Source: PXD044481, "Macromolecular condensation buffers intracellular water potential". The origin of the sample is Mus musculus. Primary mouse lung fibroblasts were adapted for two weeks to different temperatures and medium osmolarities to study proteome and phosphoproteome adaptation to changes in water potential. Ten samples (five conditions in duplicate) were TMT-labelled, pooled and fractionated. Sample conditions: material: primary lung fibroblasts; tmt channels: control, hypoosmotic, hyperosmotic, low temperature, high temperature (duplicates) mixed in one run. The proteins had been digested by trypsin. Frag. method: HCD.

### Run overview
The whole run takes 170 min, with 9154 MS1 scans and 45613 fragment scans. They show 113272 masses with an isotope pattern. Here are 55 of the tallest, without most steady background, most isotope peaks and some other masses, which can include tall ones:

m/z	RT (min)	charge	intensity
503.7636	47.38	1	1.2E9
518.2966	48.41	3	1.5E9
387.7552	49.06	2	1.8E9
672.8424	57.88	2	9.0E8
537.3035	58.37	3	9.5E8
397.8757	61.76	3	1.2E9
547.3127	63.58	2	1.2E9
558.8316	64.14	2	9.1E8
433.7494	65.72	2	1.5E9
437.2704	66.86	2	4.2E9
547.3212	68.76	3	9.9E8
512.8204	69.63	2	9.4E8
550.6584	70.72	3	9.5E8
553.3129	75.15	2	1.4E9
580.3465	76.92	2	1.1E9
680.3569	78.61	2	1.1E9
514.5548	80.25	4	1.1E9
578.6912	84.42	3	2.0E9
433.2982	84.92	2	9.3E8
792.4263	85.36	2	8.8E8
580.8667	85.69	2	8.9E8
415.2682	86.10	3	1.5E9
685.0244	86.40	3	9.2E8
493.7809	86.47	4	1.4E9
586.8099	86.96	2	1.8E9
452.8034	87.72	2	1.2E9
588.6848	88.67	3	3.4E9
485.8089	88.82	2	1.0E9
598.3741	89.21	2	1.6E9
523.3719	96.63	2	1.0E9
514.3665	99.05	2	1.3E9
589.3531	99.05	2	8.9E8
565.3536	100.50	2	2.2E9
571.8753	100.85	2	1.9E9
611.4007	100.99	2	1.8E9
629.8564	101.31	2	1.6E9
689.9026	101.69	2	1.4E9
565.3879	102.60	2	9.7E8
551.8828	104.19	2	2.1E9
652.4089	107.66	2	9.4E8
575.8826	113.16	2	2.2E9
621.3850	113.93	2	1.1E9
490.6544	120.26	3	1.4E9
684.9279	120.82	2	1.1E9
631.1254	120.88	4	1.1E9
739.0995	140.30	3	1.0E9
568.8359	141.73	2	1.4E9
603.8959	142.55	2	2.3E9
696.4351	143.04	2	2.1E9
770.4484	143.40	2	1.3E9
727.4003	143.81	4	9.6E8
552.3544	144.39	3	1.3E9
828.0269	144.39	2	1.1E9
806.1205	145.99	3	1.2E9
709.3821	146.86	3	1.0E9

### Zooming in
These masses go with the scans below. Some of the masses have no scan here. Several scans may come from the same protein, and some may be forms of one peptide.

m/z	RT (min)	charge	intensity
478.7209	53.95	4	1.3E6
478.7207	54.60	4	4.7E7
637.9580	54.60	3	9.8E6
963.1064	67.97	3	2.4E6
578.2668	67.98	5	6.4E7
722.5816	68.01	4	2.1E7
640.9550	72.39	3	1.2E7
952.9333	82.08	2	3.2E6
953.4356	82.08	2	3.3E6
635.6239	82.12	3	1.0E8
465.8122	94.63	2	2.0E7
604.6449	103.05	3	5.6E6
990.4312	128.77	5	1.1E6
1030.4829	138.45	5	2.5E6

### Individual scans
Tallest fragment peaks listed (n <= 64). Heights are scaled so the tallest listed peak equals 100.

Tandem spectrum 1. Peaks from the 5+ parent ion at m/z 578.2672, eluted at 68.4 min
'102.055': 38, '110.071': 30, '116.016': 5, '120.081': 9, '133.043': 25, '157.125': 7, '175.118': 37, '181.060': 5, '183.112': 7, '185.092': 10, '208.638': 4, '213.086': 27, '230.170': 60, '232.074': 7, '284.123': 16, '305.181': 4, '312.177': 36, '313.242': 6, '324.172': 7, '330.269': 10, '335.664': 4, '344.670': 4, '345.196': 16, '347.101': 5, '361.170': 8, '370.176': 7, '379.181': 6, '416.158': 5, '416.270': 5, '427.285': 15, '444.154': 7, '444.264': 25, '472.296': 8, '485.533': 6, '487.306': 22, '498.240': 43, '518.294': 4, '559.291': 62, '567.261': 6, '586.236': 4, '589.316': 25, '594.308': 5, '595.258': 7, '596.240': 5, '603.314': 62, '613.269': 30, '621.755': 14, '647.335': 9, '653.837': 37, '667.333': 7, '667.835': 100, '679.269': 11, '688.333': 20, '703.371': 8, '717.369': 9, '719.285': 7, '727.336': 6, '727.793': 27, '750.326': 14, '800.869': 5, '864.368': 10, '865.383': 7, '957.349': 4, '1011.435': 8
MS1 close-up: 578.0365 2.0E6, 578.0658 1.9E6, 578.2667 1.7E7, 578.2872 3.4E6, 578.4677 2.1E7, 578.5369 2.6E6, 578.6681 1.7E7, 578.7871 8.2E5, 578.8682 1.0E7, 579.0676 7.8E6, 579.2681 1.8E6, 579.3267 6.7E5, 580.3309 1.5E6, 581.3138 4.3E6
Proposed peptides:
1) [+229.1629]-DVDEC[+57.0215]K[+229.1629]EVPDAC[+57.0215]FNHN[+0.9840]GEHR, probability 99%
From: Thrombospondin-1 (Thbs1, P35441)
Peak annotations:
'102.055': 38 (immonium E), '110.071': 30 (immonium H), '116.016': 5 (?), '120.081': 9 (immonium F), '133.043': 25 (immonium C(cam)), '157.125': 7 (?), '175.118': 37 (y1), '181.060': 5 (?), '183.112': 7 (?), '185.092': 10 (internal-PD-CO), '208.638': 4 (?), '213.086': 27 (internal-PD), '230.170': 60 (cleaved tag), '232.074': 7 (internal-AC[+57.0215]), '284.123': 16 (internal-PDA), '305.181': 4 (?), '312.177': 36 (y2), '313.242': 6 (?), '324.172': 7 (?), '330.269': 10 (?), '335.664': 4 (?), '344.670': 4 (?), '345.196': 16 (b1), '347.101': 5 (internal-DAC[+57.0215]), '361.170': 8 (?), '370.176': 7 (?), '379.181': 6 (?), '416.158': 5 (?), '416.270': 5 (a2), '427.285': 15 (?), '444.154': 7 (internal-PDAC[+57.0215]), '444.264': 25 (b2), '472.296': 8 (?), '485.533': 6 (y12+++), '487.306': 22 (internal-K[+229.1629]E), '498.240': 43 (y4), '518.294': 4 (internal-C[+57.0215]K[+229.1629]), '559.291': 62 (b3), '567.261': 6 (?), '586.236': 4 (y9++), '589.316': 25 (?), '594.308': 5 (b6-H2O++), '595.258': 7 (y5-H2O), '596.240': 5 (y5-NH3), '603.314': 62 (b6++), '613.269': 30 (y5), '621.755': 14 (y10++), '647.335': 9 (internal-EC[+57.0215]K[+229.1629]), '653.837': 37 (?), '667.333': 7 (?), '667.835': 100 (b7++), '679.269': 11 (y11++), '688.333': 20 (b4), '703.371': 8 (?), '717.369': 9 (b8++), '719.285': 7 (y12-NH3++), '727.336': 6 (?), '727.793': 27 (y12++), '750.326': 14 (y6), '800.869': 5 (?), '864.368': 10 (y7), '865.383': 7 (?), '957.349': 4 (?), '1011.435': 8 (y8)

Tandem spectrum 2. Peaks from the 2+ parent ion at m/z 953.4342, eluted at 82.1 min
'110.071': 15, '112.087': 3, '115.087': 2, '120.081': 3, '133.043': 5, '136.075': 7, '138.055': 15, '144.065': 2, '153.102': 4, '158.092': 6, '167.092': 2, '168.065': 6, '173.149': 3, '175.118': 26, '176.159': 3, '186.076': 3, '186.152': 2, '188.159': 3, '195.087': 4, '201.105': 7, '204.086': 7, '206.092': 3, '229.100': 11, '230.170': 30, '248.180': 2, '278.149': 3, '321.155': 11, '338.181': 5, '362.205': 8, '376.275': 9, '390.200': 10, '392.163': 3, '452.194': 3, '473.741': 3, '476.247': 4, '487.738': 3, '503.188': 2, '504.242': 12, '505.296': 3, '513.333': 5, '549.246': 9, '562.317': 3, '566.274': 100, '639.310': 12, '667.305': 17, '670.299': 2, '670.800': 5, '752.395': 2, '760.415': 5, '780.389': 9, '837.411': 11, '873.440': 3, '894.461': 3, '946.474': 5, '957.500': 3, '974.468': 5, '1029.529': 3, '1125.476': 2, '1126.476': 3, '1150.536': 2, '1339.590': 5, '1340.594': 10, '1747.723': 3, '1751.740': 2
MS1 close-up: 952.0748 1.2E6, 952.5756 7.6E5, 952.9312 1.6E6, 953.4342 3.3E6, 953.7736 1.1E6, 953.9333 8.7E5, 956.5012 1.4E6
Proposed peptides:
1) [+229.1629]-C[+57.0215]NYLGHYSDPMYR as its M+1 isotope, probability 99%
From: Thrombospondin-1 (Thbs1, P35441)
Peak annotations:
'110.071': 15 (immonium H), '112.087': 3 (immonium R-NH3), '115.087': 2 (?), '120.081': 3 (?), '133.043': 5 (immonium C(cam)), '136.075': 7 (immonium Y), '138.055': 15 (?), '144.065': 2 (?), '153.102': 4 (?), '158.092': 6 (y1-NH3), '167.092': 2 (internal-GH-CO), '168.065': 6 (?), '173.149': 3 (?), '175.118': 26 (y1), '176.159': 3 (?), '186.076': 3 (?), '186.152': 2 (?), '188.159': 3 (?), '195.087': 4 (internal-GH), '201.105': 7 (internal-PM-CO), '204.086': 7 (?), '206.092': 3 (?), '229.100': 11 (internal-PM), '230.170': 30 (cleaved tag), '248.180': 2 (?), '278.149': 3 (?), '321.155': 11 (y2-NH3), '338.181': 5 (y2), '362.205': 8 (a1), '376.275': 9 (?), '390.200': 10 (b1), '392.163': 3 (internal-PMY), '452.194': 3 (y3-NH3), '473.741': 3 (?), '476.247': 4 (a2), '487.738': 3 (b6++), '503.188': 2 (internal-HYSD), '504.242': 12 (b2), '505.296': 3 (?), '513.333': 5 (?), '549.246': 9 (y4-NH3), '562.317': 3 (?), '566.274': 100 (y4), '639.310': 12 (a3), '667.305': 17 (b3), '670.299': 2 (b9++), '670.800': 5 (b9++ iso1), '752.395': 2 (a4), '760.415': 5 (?), '780.389': 9 (b4), '837.411': 11 (b5), '873.440': 3 (?), '894.461': 3 (?), '946.474': 5 (a6), '957.500': 3 (?), '974.468': 5 (b6), '1029.529': 3 (?), '1125.476': 2 (y9), '1126.476': 3 (y9 iso1), '1150.536': 2 (?), '1339.590': 5 (b9), '1340.594': 10 (b9 iso1), '1747.723': 3 (?), '1751.740': 2 (?)

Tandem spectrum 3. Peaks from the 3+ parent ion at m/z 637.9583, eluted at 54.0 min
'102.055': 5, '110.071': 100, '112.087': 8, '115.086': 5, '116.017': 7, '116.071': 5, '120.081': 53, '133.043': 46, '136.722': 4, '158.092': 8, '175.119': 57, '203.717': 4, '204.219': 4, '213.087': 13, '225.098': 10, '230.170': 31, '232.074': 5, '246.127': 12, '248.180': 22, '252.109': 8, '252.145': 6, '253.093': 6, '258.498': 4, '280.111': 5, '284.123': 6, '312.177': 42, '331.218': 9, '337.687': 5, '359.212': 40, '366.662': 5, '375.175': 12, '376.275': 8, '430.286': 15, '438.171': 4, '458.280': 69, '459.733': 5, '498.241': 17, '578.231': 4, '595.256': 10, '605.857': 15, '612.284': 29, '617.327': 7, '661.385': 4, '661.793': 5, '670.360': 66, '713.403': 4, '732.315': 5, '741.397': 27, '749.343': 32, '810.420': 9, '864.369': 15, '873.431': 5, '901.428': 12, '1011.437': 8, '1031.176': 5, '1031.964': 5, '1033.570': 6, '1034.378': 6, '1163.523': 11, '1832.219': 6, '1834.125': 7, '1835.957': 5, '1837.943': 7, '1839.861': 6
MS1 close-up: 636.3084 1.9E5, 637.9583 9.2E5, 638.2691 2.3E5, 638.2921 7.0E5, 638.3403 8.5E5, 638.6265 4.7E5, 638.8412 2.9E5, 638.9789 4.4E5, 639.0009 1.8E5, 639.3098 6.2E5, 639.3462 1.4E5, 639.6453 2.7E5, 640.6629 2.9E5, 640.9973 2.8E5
Against scan 1, the neutral mass is about 975.45 Da lighter. The peaks in common include scan 1's y1, y2, y4, y7 and y8.
Proposed peptides:
1) [+229.1629]-EVPDAC[+57.0215]FN[+0.9840]HNGEHR, probability 99%
From: Thrombospondin-1 (Thbs1, P35441)
Peak annotations:
'102.055': 5 (immonium E), '110.071': 100 (immonium H), '112.087': 8 (immonium R-NH3), '115.086': 5 (?), '116.017': 7 (?), '116.071': 5 (?), '120.081': 53 (immonium F), '133.043': 46 (immonium C(cam)), '136.722': 4 (?), '158.092': 8 (y1-NH3), '175.119': 57 (y1), '203.717': 4 (?), '204.219': 4 (?), '213.087': 13 (internal-PD), '225.098': 10 (internal-N[+0.9840]H-CO), '230.170': 31 (cleaved tag), '232.074': 5 (internal-AC[+57.0215]), '246.127': 12 (?), '248.180': 22 (?), '252.109': 8 (internal-HN), '252.145': 6 (?), '253.093': 6 (internal-N[+0.9840]H), '258.498': 4 (?), '280.111': 5 (?), '284.123': 6 (internal-PDA), '312.177': 42 (y2), '331.218': 9 (a1), '337.687': 5 (?), '359.212': 40 (b1), '366.662': 5 (y6-NH3++), '375.175': 12 (y6++), '376.275': 8 (?), '430.286': 15 (a2), '438.171': 4 (internal-HNGE), '458.280': 69 (b2), '459.733': 5 (?), '498.241': 17 (y4), '578.231': 4 (?), '595.256': 10 (y5-NH3), '605.857': 15 (?), '612.284': 29 (y5), '617.327': 7 (?), '661.385': 4 (?), '661.793': 5 (?), '670.360': 66 (b4), '713.403': 4 (a5), '732.315': 5 (y6-NH3), '741.397': 27 (b5), '749.343': 32 (y6), '810.420': 9 (?), '864.369': 15 (y7), '873.431': 5 (a6), '901.428': 12 (b6), '1011.437': 8 (y8), '1031.176': 5 (?), '1031.964': 5 (?), '1033.570': 6 (?), '1034.378': 6 (?), '1163.523': 11 (b8), '1832.219': 6 (?), '1834.125': 7 (?), '1835.957': 5 (?), '1837.943': 7 (?), '1839.861': 6 (?)

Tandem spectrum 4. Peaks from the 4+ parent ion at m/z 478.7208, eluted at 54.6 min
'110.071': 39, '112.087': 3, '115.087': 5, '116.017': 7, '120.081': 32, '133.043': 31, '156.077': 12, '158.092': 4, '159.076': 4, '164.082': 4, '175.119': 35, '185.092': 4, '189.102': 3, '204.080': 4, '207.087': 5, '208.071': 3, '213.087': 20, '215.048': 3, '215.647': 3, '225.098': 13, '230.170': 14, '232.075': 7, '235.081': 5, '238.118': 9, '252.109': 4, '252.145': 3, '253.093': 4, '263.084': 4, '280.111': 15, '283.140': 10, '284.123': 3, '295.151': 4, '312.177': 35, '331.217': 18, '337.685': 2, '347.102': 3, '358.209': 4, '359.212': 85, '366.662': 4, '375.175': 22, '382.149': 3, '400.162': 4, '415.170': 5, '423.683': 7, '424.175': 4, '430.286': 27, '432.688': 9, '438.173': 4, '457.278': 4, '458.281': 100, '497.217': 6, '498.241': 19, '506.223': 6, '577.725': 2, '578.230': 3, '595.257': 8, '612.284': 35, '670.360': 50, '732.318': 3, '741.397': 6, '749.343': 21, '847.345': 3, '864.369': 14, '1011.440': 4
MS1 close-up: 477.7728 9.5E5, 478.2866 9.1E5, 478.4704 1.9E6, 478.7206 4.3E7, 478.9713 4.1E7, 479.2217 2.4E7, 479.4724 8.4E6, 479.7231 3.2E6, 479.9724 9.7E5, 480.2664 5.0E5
Same neutral mass as scan 3, in a different charge state. Recurring here: that scan's y1, y2, y4, y5, y6, y6++, y7 and y8.
Proposed peptides:
1) [+229.1629]-EVPDAC[+57.0215]FN[+0.9840]HNGEHR, probability 99%
From: Thrombospondin-1 (Thbs1, P35441)
Peak annotations:
'110.071': 39 (immonium H), '112.087': 3 (immonium R-NH3), '115.087': 5 (?), '116.017': 7 (?), '120.081': 32 (immonium F), '133.043': 31 (immonium C(cam)), '156.077': 12 (?), '158.092': 4 (y1-NH3), '159.076': 4 (?), '164.082': 4 (?), '175.119': 35 (y1), '185.092': 4 (internal-PD-CO), '189.102': 3 (?), '204.080': 4 (internal-AC[+57.0215]-CO), '207.087': 5 (?), '208.071': 3 (?), '213.087': 20 (internal-PD), '215.048': 3 (?), '215.647': 3 (?), '225.098': 13 (internal-N[+0.9840]H-CO), '230.170': 14 (cleaved tag), '232.075': 7 (internal-AC[+57.0215]), '235.081': 5 (?), '238.118': 9 (?), '252.109': 4 (internal-HN), '252.145': 3 (?), '253.093': 4 (internal-N[+0.9840]H), '263.084': 4 (?), '280.111': 15 (?), '283.140': 10 (?), '284.123': 3 (internal-PDA), '295.151': 4 (y2-NH3), '312.177': 35 (y2), '331.217': 18 (a1), '337.685': 2 (?), '347.102': 3 (internal-DAC[+57.0215]), '358.209': 4 (?), '359.212': 85 (b1), '366.662': 4 (y6-NH3++), '375.175': 22 (y6++), '382.149': 3 (?), '400.162': 4 (internal-FN[+0.9840]H), '415.170': 5 (?), '423.683': 7 (y7-H2O++), '424.175': 4 (y7-NH3++), '430.286': 27 (a2), '432.688': 9 (y7++), '438.173': 4 (internal-HNGE), '457.278': 4 (?), '458.281': 100 (b2), '497.217': 6 (y8-H2O++), '498.241': 19 (y4), '506.223': 6 (y8++), '577.725': 2 (y9-NH3++), '578.230': 3 (y9-NH3++ iso1), '595.257': 8 (y5-NH3), '612.284': 35 (y5), '670.360': 50 (b4), '732.318': 3 (y6-NH3), '741.397': 6 (b5), '749.343': 21 (y6), '847.345': 3 (y7-NH3), '864.369': 14 (y7), '1011.440': 4 (y8)

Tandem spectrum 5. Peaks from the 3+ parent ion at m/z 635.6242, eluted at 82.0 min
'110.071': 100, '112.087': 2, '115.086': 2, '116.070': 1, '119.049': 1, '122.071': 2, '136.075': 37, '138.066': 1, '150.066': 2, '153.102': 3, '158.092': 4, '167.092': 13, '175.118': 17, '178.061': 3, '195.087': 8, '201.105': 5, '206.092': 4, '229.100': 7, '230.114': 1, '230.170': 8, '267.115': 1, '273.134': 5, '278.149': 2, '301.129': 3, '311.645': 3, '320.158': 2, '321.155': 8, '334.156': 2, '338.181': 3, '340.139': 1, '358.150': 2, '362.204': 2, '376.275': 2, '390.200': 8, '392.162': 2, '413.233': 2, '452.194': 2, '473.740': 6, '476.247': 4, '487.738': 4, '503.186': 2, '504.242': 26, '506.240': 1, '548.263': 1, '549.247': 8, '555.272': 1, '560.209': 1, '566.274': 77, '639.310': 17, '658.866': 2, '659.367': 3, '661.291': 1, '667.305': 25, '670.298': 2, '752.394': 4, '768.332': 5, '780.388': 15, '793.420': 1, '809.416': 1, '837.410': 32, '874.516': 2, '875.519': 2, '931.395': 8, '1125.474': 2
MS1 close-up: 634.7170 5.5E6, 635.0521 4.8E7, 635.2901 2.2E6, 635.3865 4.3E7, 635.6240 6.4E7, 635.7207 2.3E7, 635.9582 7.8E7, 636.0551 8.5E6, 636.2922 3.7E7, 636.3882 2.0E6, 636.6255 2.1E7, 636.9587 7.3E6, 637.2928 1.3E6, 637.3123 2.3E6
Proposed peptides:
1) [+229.1629]-C[+57.0215]NYLGHYSDPMYR, probability 99%
From: Thrombospondin-1 (Thbs1, P35441)
Peak annotations:
'110.071': 100 (immonium H), '112.087': 2 (immonium R-NH3), '115.086': 2 (?), '116.070': 1 (?), '119.049': 1 (?), '122.071': 2 (?), '136.075': 37 (immonium Y), '138.066': 1 (?), '150.066': 2 (?), '153.102': 3 (?), '158.092': 4 (y1-NH3), '167.092': 13 (internal-GH-CO), '175.118': 17 (y1), '178.061': 3 (?), '195.087': 8 (internal-GH), '201.105': 5 (internal-PM-CO), '206.092': 4 (?), '229.100': 7 (internal-PM), '230.114': 1 (?), '230.170': 8 (cleaved tag), '267.115': 1 (?), '273.134': 5 (internal-HY-CO), '278.149': 2 (?), '301.129': 3 (internal-HY), '311.645': 3 (?), '320.158': 2 (?), '321.155': 8 (y2-NH3), '334.156': 2 (?), '338.181': 3 (y2), '340.139': 1 (?), '358.150': 2 (internal-GHY), '362.204': 2 (a1), '376.275': 2 (?), '390.200': 8 (b1), '392.162': 2 (internal-PMY), '413.233': 2 (?), '452.194': 2 (y3-NH3), '473.740': 6 (?), '476.247': 4 (a2), '487.738': 4 (b6++), '503.186': 2 (internal-HYSD), '504.242': 26 (b2), '506.240': 1 (?), '548.263': 1 (y4-H2O), '549.247': 8 (y4-NH3), '555.272': 1 (?), '560.209': 1 (?), '566.274': 77 (y4), '639.310': 17 (a3), '658.866': 2 (?), '659.367': 3 (?), '661.291': 1 (b9-H2O++), '667.305': 25 (b3), '670.298': 2 (b9++), '752.394': 4 (a4), '768.332': 5 (y6), '780.388': 15 (b4), '793.420': 1 (?), '809.416': 1 (a5), '837.410': 32 (b5), '874.516': 2 (?), '875.519': 2 (?), '931.395': 8 (y7), '1125.474': 2 (y9)

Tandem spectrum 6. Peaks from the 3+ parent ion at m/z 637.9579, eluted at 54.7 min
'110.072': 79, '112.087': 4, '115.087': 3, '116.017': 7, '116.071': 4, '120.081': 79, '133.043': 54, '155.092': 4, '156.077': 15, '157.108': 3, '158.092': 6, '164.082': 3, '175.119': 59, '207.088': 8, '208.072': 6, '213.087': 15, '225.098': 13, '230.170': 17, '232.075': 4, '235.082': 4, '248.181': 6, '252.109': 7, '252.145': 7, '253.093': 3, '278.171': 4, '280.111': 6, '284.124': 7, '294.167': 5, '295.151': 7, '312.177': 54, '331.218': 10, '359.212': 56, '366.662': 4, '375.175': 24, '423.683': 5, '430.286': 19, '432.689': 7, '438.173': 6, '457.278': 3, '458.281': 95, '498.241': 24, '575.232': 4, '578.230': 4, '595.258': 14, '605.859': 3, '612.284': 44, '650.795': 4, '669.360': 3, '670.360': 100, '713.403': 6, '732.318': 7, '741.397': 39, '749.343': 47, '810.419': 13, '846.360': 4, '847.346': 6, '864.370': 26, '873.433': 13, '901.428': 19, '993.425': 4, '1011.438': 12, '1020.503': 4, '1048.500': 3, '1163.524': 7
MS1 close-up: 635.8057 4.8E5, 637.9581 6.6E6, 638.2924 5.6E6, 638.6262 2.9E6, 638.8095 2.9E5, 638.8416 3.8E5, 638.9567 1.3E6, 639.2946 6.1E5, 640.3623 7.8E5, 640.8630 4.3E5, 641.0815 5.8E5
Same precursor as scan 3. Shared peaks include scan 3's y1, y2, y4, y5, y6, y6++, y7 and y8.
Proposed peptides:
1) [+229.1629]-EVPDAC[+57.0215]FN[+0.9840]HNGEHR, probability 99%
From: Thrombospondin-1 (Thbs1, P35441)
Peak annotations:
'110.072': 79 (immonium H), '112.087': 4 (immonium R-NH3), '115.087': 3 (?), '116.017': 7 (?), '116.071': 4 (?), '120.081': 79 (immonium F), '133.043': 54 (immonium C(cam)), '155.092': 4 (?), '156.077': 15 (?), '157.108': 3 (y1-H2O), '158.092': 6 (y1-NH3), '164.082': 3 (?), '175.119': 59 (y1), '207.088': 8 (?), '208.072': 6 (?), '213.087': 15 (internal-PD), '225.098': 13 (internal-N[+0.9840]H-CO), '230.170': 17 (cleaved tag), '232.075': 4 (internal-AC[+57.0215]), '235.082': 4 (?), '248.181': 6 (?), '252.109': 7 (internal-HN), '252.145': 7 (?), '253.093': 3 (internal-N[+0.9840]H), '278.171': 4 (?), '280.111': 6 (?), '284.124': 7 (internal-PDA), '294.167': 5 (y2-H2O), '295.151': 7 (y2-NH3), '312.177': 54 (y2), '331.218': 10 (a1), '359.212': 56 (b1), '366.662': 4 (y6-NH3++), '375.175': 24 (y6++), '423.683': 5 (y7-H2O++), '430.286': 19 (a2), '432.689': 7 (y7++), '438.173': 6 (internal-HNGE), '457.278': 3 (?), '458.281': 95 (b2), '498.241': 24 (y4), '575.232': 4 (?), '578.230': 4 (?), '595.258': 14 (y5-NH3), '605.859': 3 (?), '612.284': 44 (y5), '650.795': 4 (b9++), '669.360': 3 (?), '670.360': 100 (b4), '713.403': 6 (a5), '732.318': 7 (y6-NH3), '741.397': 39 (b5), '749.343': 47 (y6), '810.419': 13 (?), '846.360': 4 (y7-H2O), '847.346': 6 (y7-NH3), '864.370': 26 (y7), '873.433': 13 (a6), '901.428': 19 (b6), '993.425': 4 (y8-H2O), '1011.438': 12 (y8), '1020.503': 4 (a7), '1048.500': 3 (b7), '1163.524': 7 (b8)

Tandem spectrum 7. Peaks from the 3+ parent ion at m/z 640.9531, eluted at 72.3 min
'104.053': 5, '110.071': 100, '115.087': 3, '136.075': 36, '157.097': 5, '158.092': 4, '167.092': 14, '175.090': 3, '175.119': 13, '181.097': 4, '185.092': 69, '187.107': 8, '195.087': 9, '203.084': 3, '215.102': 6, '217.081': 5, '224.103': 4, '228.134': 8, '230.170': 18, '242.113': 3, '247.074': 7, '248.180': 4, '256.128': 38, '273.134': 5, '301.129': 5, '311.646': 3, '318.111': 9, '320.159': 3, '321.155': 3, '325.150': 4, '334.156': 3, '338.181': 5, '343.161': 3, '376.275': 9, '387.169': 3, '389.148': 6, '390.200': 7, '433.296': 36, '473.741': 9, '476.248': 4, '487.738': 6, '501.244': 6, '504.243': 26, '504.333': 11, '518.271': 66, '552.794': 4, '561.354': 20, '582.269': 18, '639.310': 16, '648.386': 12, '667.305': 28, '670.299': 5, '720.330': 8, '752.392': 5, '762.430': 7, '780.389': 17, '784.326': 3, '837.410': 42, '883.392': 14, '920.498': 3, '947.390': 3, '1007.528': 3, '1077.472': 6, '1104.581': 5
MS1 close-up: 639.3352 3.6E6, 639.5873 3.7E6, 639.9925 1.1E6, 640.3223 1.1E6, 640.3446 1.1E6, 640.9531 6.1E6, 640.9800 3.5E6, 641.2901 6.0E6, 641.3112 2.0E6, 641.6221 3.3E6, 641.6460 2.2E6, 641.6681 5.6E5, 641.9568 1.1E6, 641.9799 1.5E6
Against scan 5, this peptide measures about 15.99 Da heavier. Recurring here: that scan's b2, b3, b4, b5, b6++, b9++, y1 and y2. Shifted by that mass: scan 5's y4 to 582.269, y6 to 784.326, y7 to 947.390.
Proposed peptides:
1) [+229.1629]-C[+57.0215]NYLGHYSDPM[+15.9949]YR, probability 99%
From: Thrombospondin-1 (Thbs1, P35441)
Peak annotations:
'104.053': 5 (immonium M), '110.071': 100 (immonium H), '115.087': 3 (?), '136.075': 36 (immonium Y), '157.097': 5 (?), '158.092': 4 (y1-NH3), '167.092': 14 (internal-GH-CO), '175.090': 3 (?), '175.119': 13 (y1), '181.097': 4 (?), '185.092': 69 (?), '187.107': 8 (?), '195.087': 9 (internal-GH), '203.084': 3 (?), '215.102': 6 (?), '217.081': 5 (?), '224.103': 4 (?), '228.134': 8 (?), '230.170': 18 (cleaved tag), '242.113': 3 (?), '247.074': 7 (?), '248.180': 4 (?), '256.128': 38 (?), '273.134': 5 (internal-HY-CO), '301.129': 5 (internal-HY), '311.646': 3 (?), '318.111': 9 (?), '320.159': 3 (?), '321.155': 3 (y2-NH3), '325.150': 4 (?), '334.156': 3 (?), '338.181': 5 (y2), '343.161': 3 (?), '376.275': 9 (?), '387.169': 3 (?), '389.148': 6 (?), '390.200': 7 (b1), '433.296': 36 (?), '473.741': 9 (?), '476.248': 4 (a2), '487.738': 6 (b6++), '501.244': 6 (?), '504.243': 26 (b2), '504.333': 11 (?), '518.271': 66 (y4-CH4SO), '552.794': 4 (?), '561.354': 20 (?), '582.269': 18 (y4), '639.310': 16 (a3), '648.386': 12 (?), '667.305': 28 (b3), '670.299': 5 (b9++), '720.330': 8 (y6-CH4SO), '752.392': 5 (a4), '762.430': 7 (?), '780.389': 17 (b4), '784.326': 3 (y6), '837.410': 42 (b5), '883.392': 14 (y7-CH4SO), '920.498': 3 (?), '947.390': 3 (y7), '1007.528': 3 (?), '1077.472': 6 (y9-CH4SO), '1104.581': 5 (?)

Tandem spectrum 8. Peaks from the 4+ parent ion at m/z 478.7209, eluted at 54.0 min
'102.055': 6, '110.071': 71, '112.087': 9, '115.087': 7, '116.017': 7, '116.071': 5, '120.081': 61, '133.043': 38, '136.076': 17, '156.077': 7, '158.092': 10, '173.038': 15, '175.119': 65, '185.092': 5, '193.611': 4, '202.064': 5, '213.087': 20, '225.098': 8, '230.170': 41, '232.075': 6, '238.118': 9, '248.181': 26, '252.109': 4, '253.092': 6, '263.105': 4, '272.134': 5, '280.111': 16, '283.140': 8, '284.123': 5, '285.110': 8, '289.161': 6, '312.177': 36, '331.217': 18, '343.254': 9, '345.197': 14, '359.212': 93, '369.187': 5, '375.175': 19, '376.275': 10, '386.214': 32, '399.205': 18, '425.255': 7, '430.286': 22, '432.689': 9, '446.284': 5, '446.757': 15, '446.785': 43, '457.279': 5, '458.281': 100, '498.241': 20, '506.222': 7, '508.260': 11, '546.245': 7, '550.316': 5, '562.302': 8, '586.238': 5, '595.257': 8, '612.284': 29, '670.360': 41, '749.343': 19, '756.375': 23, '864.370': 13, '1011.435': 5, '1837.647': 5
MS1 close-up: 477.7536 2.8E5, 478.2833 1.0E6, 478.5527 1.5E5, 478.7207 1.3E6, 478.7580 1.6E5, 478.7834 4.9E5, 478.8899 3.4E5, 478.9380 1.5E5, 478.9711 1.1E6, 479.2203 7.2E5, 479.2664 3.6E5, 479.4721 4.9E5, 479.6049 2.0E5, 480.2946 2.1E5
Same precursor as scan 4. The peaks in common include that scan's y4, y5, y6, y6++, y7, y7++, y8 and y8++.
Proposed peptides:
1) [+229.1629]-EVPDAC[+57.0215]FN[+0.9840]HNGEHR, probability 99%
From: Thrombospondin-1 (Thbs1, P35441)
Peak annotations:
'102.055': 6 (immonium E), '110.071': 71 (immonium H), '112.087': 9 (immonium R-NH3), '115.087': 7 (?), '116.017': 7 (?), '116.071': 5 (?), '120.081': 61 (immonium F), '133.043': 38 (immonium C(cam)), '136.076': 17 (?), '156.077': 7 (?), '158.092': 10 (y1-NH3), '173.038': 15 (?), '175.119': 65 (y1), '185.092': 5 (internal-PD-CO), '193.611': 4 (?), '202.064': 5 (?), '213.087': 20 (internal-PD), '225.098': 8 (internal-N[+0.9840]H-CO), '230.170': 41 (cleaved tag), '232.075': 6 (internal-AC[+57.0215]), '238.118': 9 (?), '248.181': 26 (?), '252.109': 4 (internal-HN), '253.092': 6 (internal-N[+0.9840]H), '263.105': 4 (?), '272.134': 5 (?), '280.111': 16 (?), '283.140': 8 (?), '284.123': 5 (internal-PDA), '285.110': 8 (?), '289.161': 6 (?), '312.177': 36 (y2), '331.217': 18 (a1), '343.254': 9 (?), '345.197': 14 (?), '359.212': 93 (b1), '369.187': 5 (?), '375.175': 19 (y6++), '376.275': 10 (?), '386.214': 32 (?), '399.205': 18 (?), '425.255': 7 (?), '430.286': 22 (a2), '432.689': 9 (y7++), '446.284': 5 (?), '446.757': 15 (?), '446.785': 43 (?), '457.279': 5 (?), '458.281': 100 (b2), '498.241': 20 (y4), '506.222': 7 (y8++), '508.260': 11 (?), '546.245': 7 (?), '550.316': 5 (?), '562.302': 8 (?), '586.238': 5 (y9++), '595.257': 8 (y5-NH3), '612.284': 29 (y5), '670.360': 41 (b4), '749.343': 19 (y6), '756.375': 23 (?), '864.370': 13 (y7), '1011.435': 5 (y8), '1837.647': 5 (?)

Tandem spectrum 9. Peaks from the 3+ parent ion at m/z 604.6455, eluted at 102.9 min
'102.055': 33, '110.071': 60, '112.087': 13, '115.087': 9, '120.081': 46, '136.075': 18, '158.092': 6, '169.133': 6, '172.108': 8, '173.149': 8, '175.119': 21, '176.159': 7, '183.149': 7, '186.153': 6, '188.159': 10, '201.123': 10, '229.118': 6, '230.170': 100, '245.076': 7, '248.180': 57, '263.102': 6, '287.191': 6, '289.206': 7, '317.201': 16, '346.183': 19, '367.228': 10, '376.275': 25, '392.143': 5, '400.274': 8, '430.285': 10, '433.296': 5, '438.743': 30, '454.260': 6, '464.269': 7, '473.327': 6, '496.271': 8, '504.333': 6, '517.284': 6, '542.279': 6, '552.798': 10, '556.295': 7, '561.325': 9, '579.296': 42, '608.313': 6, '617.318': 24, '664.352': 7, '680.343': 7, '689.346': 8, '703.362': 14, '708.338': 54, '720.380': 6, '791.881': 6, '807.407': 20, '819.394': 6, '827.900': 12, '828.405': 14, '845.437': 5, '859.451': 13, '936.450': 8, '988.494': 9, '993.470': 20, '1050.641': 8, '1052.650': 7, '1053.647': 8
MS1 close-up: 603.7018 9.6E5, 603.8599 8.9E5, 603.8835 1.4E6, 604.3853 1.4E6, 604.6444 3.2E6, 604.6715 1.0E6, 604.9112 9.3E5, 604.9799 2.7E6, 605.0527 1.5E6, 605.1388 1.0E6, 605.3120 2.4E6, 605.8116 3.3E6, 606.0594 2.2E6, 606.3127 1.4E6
Proposed peptides:
1) [+229.1629]-SFDEVEGVFGR[+14.0157]GGGR, probability 85%
From: GRB10-interacting GYF protein 2 (Gigyf2, Q6Y7W8)
Peak annotations:
'102.055': 33 (immonium E), '110.071': 60 (?), '112.087': 13 (immonium R-NH3), '115.087': 9 (?), '120.081': 46 (immonium F), '136.075': 18 (?), '158.092': 6 (y1-NH3), '169.133': 6 (?), '172.108': 8 (?), '173.149': 8 (?), '175.119': 21 (y1), '176.159': 7 (?), '183.149': 7 (?), '186.153': 6 (?), '188.159': 10 (?), '201.123': 10 (internal-EV-CO), '229.118': 6 (internal-EV), '230.170': 100 (cleaved tag), '245.076': 7 (internal-DE), '248.180': 57 (?), '263.102': 6 (internal-FD), '287.191': 6 (?), '289.206': 7 (a1), '317.201': 16 (b1), '346.183': 19 (y4), '367.228': 10 (?), '376.275': 25 (?), '392.143': 5 (internal-FDE), '400.274': 8 (?), '430.285': 10 (?), '433.296': 5 (?), '438.743': 30 (y9++), '454.260': 6 (?), '464.269': 7 (b2), '473.327': 6 (?), '496.271': 8 (?), '504.333': 6 (?), '517.284': 6 (?), '542.279': 6 (?), '552.798': 10 (y11++), '556.295': 7 (y6-NH3), '561.325': 9 (?), '579.296': 42 (b3), '608.313': 6 (y12-H2O++), '617.318': 24 (y12++), '664.352': 7 (?), '680.343': 7 (a4), '689.346': 8 (?), '703.362': 14 (y7-NH3), '708.338': 54 (b4), '720.380': 6 (?), '791.881': 6 (?), '807.407': 20 (b5), '819.394': 6 (?), '827.900': 12 (?), '828.405': 14 (?), '845.437': 5 (?), '859.451': 13 (y9-NH3), '936.450': 8 (b6), '988.494': 9 (y10-NH3), '993.470': 20 (b7), '1050.641': 8 (?), '1052.650': 7 (?), '1053.647': 8 (?)

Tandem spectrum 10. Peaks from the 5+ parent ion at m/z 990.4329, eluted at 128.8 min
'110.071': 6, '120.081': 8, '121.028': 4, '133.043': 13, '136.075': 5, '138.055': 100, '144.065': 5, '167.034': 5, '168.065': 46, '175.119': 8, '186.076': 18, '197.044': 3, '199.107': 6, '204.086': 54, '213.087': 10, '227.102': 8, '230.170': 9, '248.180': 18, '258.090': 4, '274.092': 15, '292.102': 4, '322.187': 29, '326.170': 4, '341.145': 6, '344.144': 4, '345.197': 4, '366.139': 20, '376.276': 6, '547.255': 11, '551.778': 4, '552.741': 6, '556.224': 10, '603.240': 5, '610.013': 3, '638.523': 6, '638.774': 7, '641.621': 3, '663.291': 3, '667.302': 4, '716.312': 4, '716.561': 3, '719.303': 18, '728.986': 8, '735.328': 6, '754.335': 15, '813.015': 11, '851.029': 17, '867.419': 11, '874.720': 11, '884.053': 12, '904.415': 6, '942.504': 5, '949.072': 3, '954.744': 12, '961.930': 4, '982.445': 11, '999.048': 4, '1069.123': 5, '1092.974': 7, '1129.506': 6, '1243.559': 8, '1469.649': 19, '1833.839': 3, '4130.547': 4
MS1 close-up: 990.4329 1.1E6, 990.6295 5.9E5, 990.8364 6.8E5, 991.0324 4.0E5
Proposed peptides:
1) [+229.1629]-DSDGDGRGDAC[+57.0215]K[+229.1629]DDFDHDNVPDIDDIC[+57.0215]PENFDISETDFR as its M+1 isotope, probability 95%
From: Thrombospondin-1 (Thbs1, P35441)
Peak annotations:
'110.071': 6 (immonium H), '120.081': 8 (immonium F), '121.028': 4 (?), '133.043': 13 (immonium C(cam)), '136.075': 5 (?), '138.055': 100 (?), '144.065': 5 (?), '167.034': 5 (?), '168.065': 46 (?), '175.119': 8 (y1), '186.076': 18 (?), '197.044': 3 (?), '199.107': 6 (?), '204.086': 54 (?), '213.087': 10 (?), '227.102': 8 (?), '230.170': 9 (cleaved tag), '248.180': 18 (?), '258.090': 4 (?), '274.092': 15 (?), '292.102': 4 (?), '322.187': 29 (y2), '326.170': 4 (internal-PDI), '341.145': 6 (internal-PEN), '344.144': 4 (internal-DID), '345.197': 4 (b1), '366.139': 20 (?), '376.276': 6 (?), '547.255': 11 (b3), '551.778': 4 (?), '552.741': 6 (b9++), '556.224': 10 (internal-PDIDD), '603.240': 5 (internal-PENFD), '610.013': 3 (?), '638.523': 6 (?), '638.774': 7 (?), '641.621': 3 (b14+++), '663.291': 3 (?), '667.302': 4 (y5), '716.312': 4 (?), '716.561': 3 (?), '719.303': 18 (b5), '728.986': 8 (b16+++), '735.328': 6 (y12++), '754.335': 15 (y6), '813.015': 11 (b18+++), '851.029': 17 (b19+++), '867.419': 11 (y7), '874.720': 11 (?), '884.053': 12 (b20+++), '904.415': 6 (b13++), '942.504': 5 (?), '949.072': 3 (?), '954.744': 12 (b22+++), '961.930': 4 (b14++), '982.445': 11 (y8), '999.048': 4 (?), '1069.123': 5 (b25+++), '1092.974': 7 (b16++), '1129.506': 6 (y9), '1243.559': 8 (y10), '1469.649': 19 (y12), '1833.839': 3 (?), '4130.547': 4 (?)

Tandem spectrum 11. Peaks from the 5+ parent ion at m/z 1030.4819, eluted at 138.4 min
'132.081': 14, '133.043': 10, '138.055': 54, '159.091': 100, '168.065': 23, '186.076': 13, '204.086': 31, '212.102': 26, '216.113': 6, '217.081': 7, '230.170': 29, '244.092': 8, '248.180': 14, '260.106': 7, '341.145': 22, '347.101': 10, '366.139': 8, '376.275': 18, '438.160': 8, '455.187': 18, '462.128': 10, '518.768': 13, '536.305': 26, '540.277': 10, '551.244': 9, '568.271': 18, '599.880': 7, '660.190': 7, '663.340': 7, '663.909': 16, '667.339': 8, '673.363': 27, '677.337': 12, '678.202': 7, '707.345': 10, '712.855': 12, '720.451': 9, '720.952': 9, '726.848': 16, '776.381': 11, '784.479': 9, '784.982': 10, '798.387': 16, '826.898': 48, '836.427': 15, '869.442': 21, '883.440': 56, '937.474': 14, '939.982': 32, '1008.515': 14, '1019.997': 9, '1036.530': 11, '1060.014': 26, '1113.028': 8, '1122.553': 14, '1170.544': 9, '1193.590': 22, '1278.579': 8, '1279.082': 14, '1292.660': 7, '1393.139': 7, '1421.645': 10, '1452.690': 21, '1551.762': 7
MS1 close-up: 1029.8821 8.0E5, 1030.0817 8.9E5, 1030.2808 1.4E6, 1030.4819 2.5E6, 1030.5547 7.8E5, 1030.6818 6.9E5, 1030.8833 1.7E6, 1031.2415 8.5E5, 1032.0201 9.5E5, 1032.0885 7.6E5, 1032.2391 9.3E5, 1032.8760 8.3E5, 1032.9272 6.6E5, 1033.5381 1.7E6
Proposed peptides:
1) [+229.1629]-C[+57.0215]EC[+57.0215]K[+229.1629]PGYAGNGIIC[+57.0215]GEDTDLDGWPNENLVC[+57.0215]VANATYHC[+57.0215]K[+229.1629] as its M+3 isotope, probability 95%
From: Thrombospondin-1 (Thbs1, P35441)
Peak annotations:
'132.081': 14 (?), '133.043': 10 (immonium C(cam)), '138.055': 54 (?), '159.091': 100 (immonium W), '168.065': 23 (?), '186.076': 13 (?), '204.086': 31 (?), '212.102': 26 (internal-PN), '216.113': 6 (?), '217.081': 7 (internal-DT), '230.170': 29 (cleaved tag), '244.092': 8 (internal-NE), '248.180': 14 (?), '260.106': 7 (internal-VC[+57.0215]), '341.145': 22 (internal-PNE), '347.101': 10 (internal-C[+57.0215]GE), '366.139': 8 (?), '376.275': 18 (y1), '438.160': 8 (?), '455.187': 18 (internal-PNEN), '462.128': 10 (internal-C[+57.0215]GED), '518.768': 13 (b4++), '536.305': 26 (y2), '540.277': 10 (?), '551.244': 9 (?), '568.271': 18 (internal-PNENL), '599.880': 7 (?), '660.190': 7 (?), '663.340': 7 (?), '663.909': 16 (?), '667.339': 8 (internal-PNENLV), '673.363': 27 (y3), '677.337': 12 (b7++), '678.202': 7 (?), '707.345': 10 (?), '712.855': 12 (b8++), '720.451': 9 (?), '720.952': 9 (?), '726.848': 16 (y10++), '776.381': 11 (y11++), '784.479': 9 (?), '784.982': 10 (?), '798.387': 16 (b10++), '826.898': 48 (b11++), '836.427': 15 (y4), '869.442': 21 (?), '883.440': 56 (b12++), '937.474': 14 (y5), '939.982': 32 (b13++), '1008.515': 14 (y6), '1019.997': 9 (b14++), '1036.530': 11 (b4), '1060.014': 26 (y16++), '1113.028': 8 (b16++), '1122.553': 14 (y7), '1170.544': 9 (b17++), '1193.590': 22 (y8), '1278.579': 8 (b19++), '1279.082': 14 (b19++ iso1), '1292.660': 7 (y9), '1393.139': 7 (?), '1421.645': 10 (?), '1452.690': 21 (y10), '1551.762': 7 (y11)

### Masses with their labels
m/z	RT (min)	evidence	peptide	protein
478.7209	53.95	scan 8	[+229.1629]-EVPDAC[+57.0215]FN[+0.9840]HNGEHR	Thbs1
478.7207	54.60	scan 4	[+229.1629]-EVPDAC[+57.0215]FN[+0.9840]HNGEHR	Thbs1
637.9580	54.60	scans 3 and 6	[+229.1629]-EVPDAC[+57.0215]FN[+0.9840]HNGEHR	Thbs1
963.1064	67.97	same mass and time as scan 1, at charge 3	[+229.1629]-DVDEC[+57.0215]K[+229.1629]EVPDAC[+57.0215]FNHN[+0.9840]GEHR	Thbs1
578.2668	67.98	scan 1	[+229.1629]-DVDEC[+57.0215]K[+229.1629]EVPDAC[+57.0215]FNHN[+0.9840]GEHR	Thbs1
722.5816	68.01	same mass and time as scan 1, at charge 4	[+229.1629]-DVDEC[+57.0215]K[+229.1629]EVPDAC[+57.0215]FNHN[+0.9840]GEHR	Thbs1
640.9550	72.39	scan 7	[+229.1629]-C[+57.0215]NYLGHYSDPM[+15.9949]YR	Thbs1
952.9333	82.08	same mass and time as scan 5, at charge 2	[+229.1629]-C[+57.0215]NYLGHYSDPMYR	Thbs1
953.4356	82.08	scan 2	[+229.1629]-C[+57.0215]NYLGHYSDPMYR as its M+1 isotope	Thbs1
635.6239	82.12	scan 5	[+229.1629]-C[+57.0215]NYLGHYSDPMYR	Thbs1
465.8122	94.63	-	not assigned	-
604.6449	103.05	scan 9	[+229.1629]-SFDEVEGVFGR[+14.0157]GGGR	Gigyf2
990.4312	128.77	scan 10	[+229.1629]-DSDGDGRGDAC[+57.0215]K[+229.1629]DDFDHDNVPDIDDIC[+57.0215]PENFDISETDFR as its M+1 isotope	Thbs1
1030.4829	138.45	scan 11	[+229.1629]-C[+57.0215]EC[+57.0215]K[+229.1629]PGYAGNGIIC[+57.0215]GEDTDLDGWPNENLVC[+57.0215]VANATYHC[+57.0215]K[+229.1629] as its M+3 isotope	Thbs1

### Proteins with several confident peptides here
- Scans 1, 2, 3, 4, 5, 6, 7, 8, 10 and 11: 5 peptides of Thrombospondin-1 (Thbs1, P35441). These scans cover residues 588-607, 663-714 and 920-958 of its 1170 residues.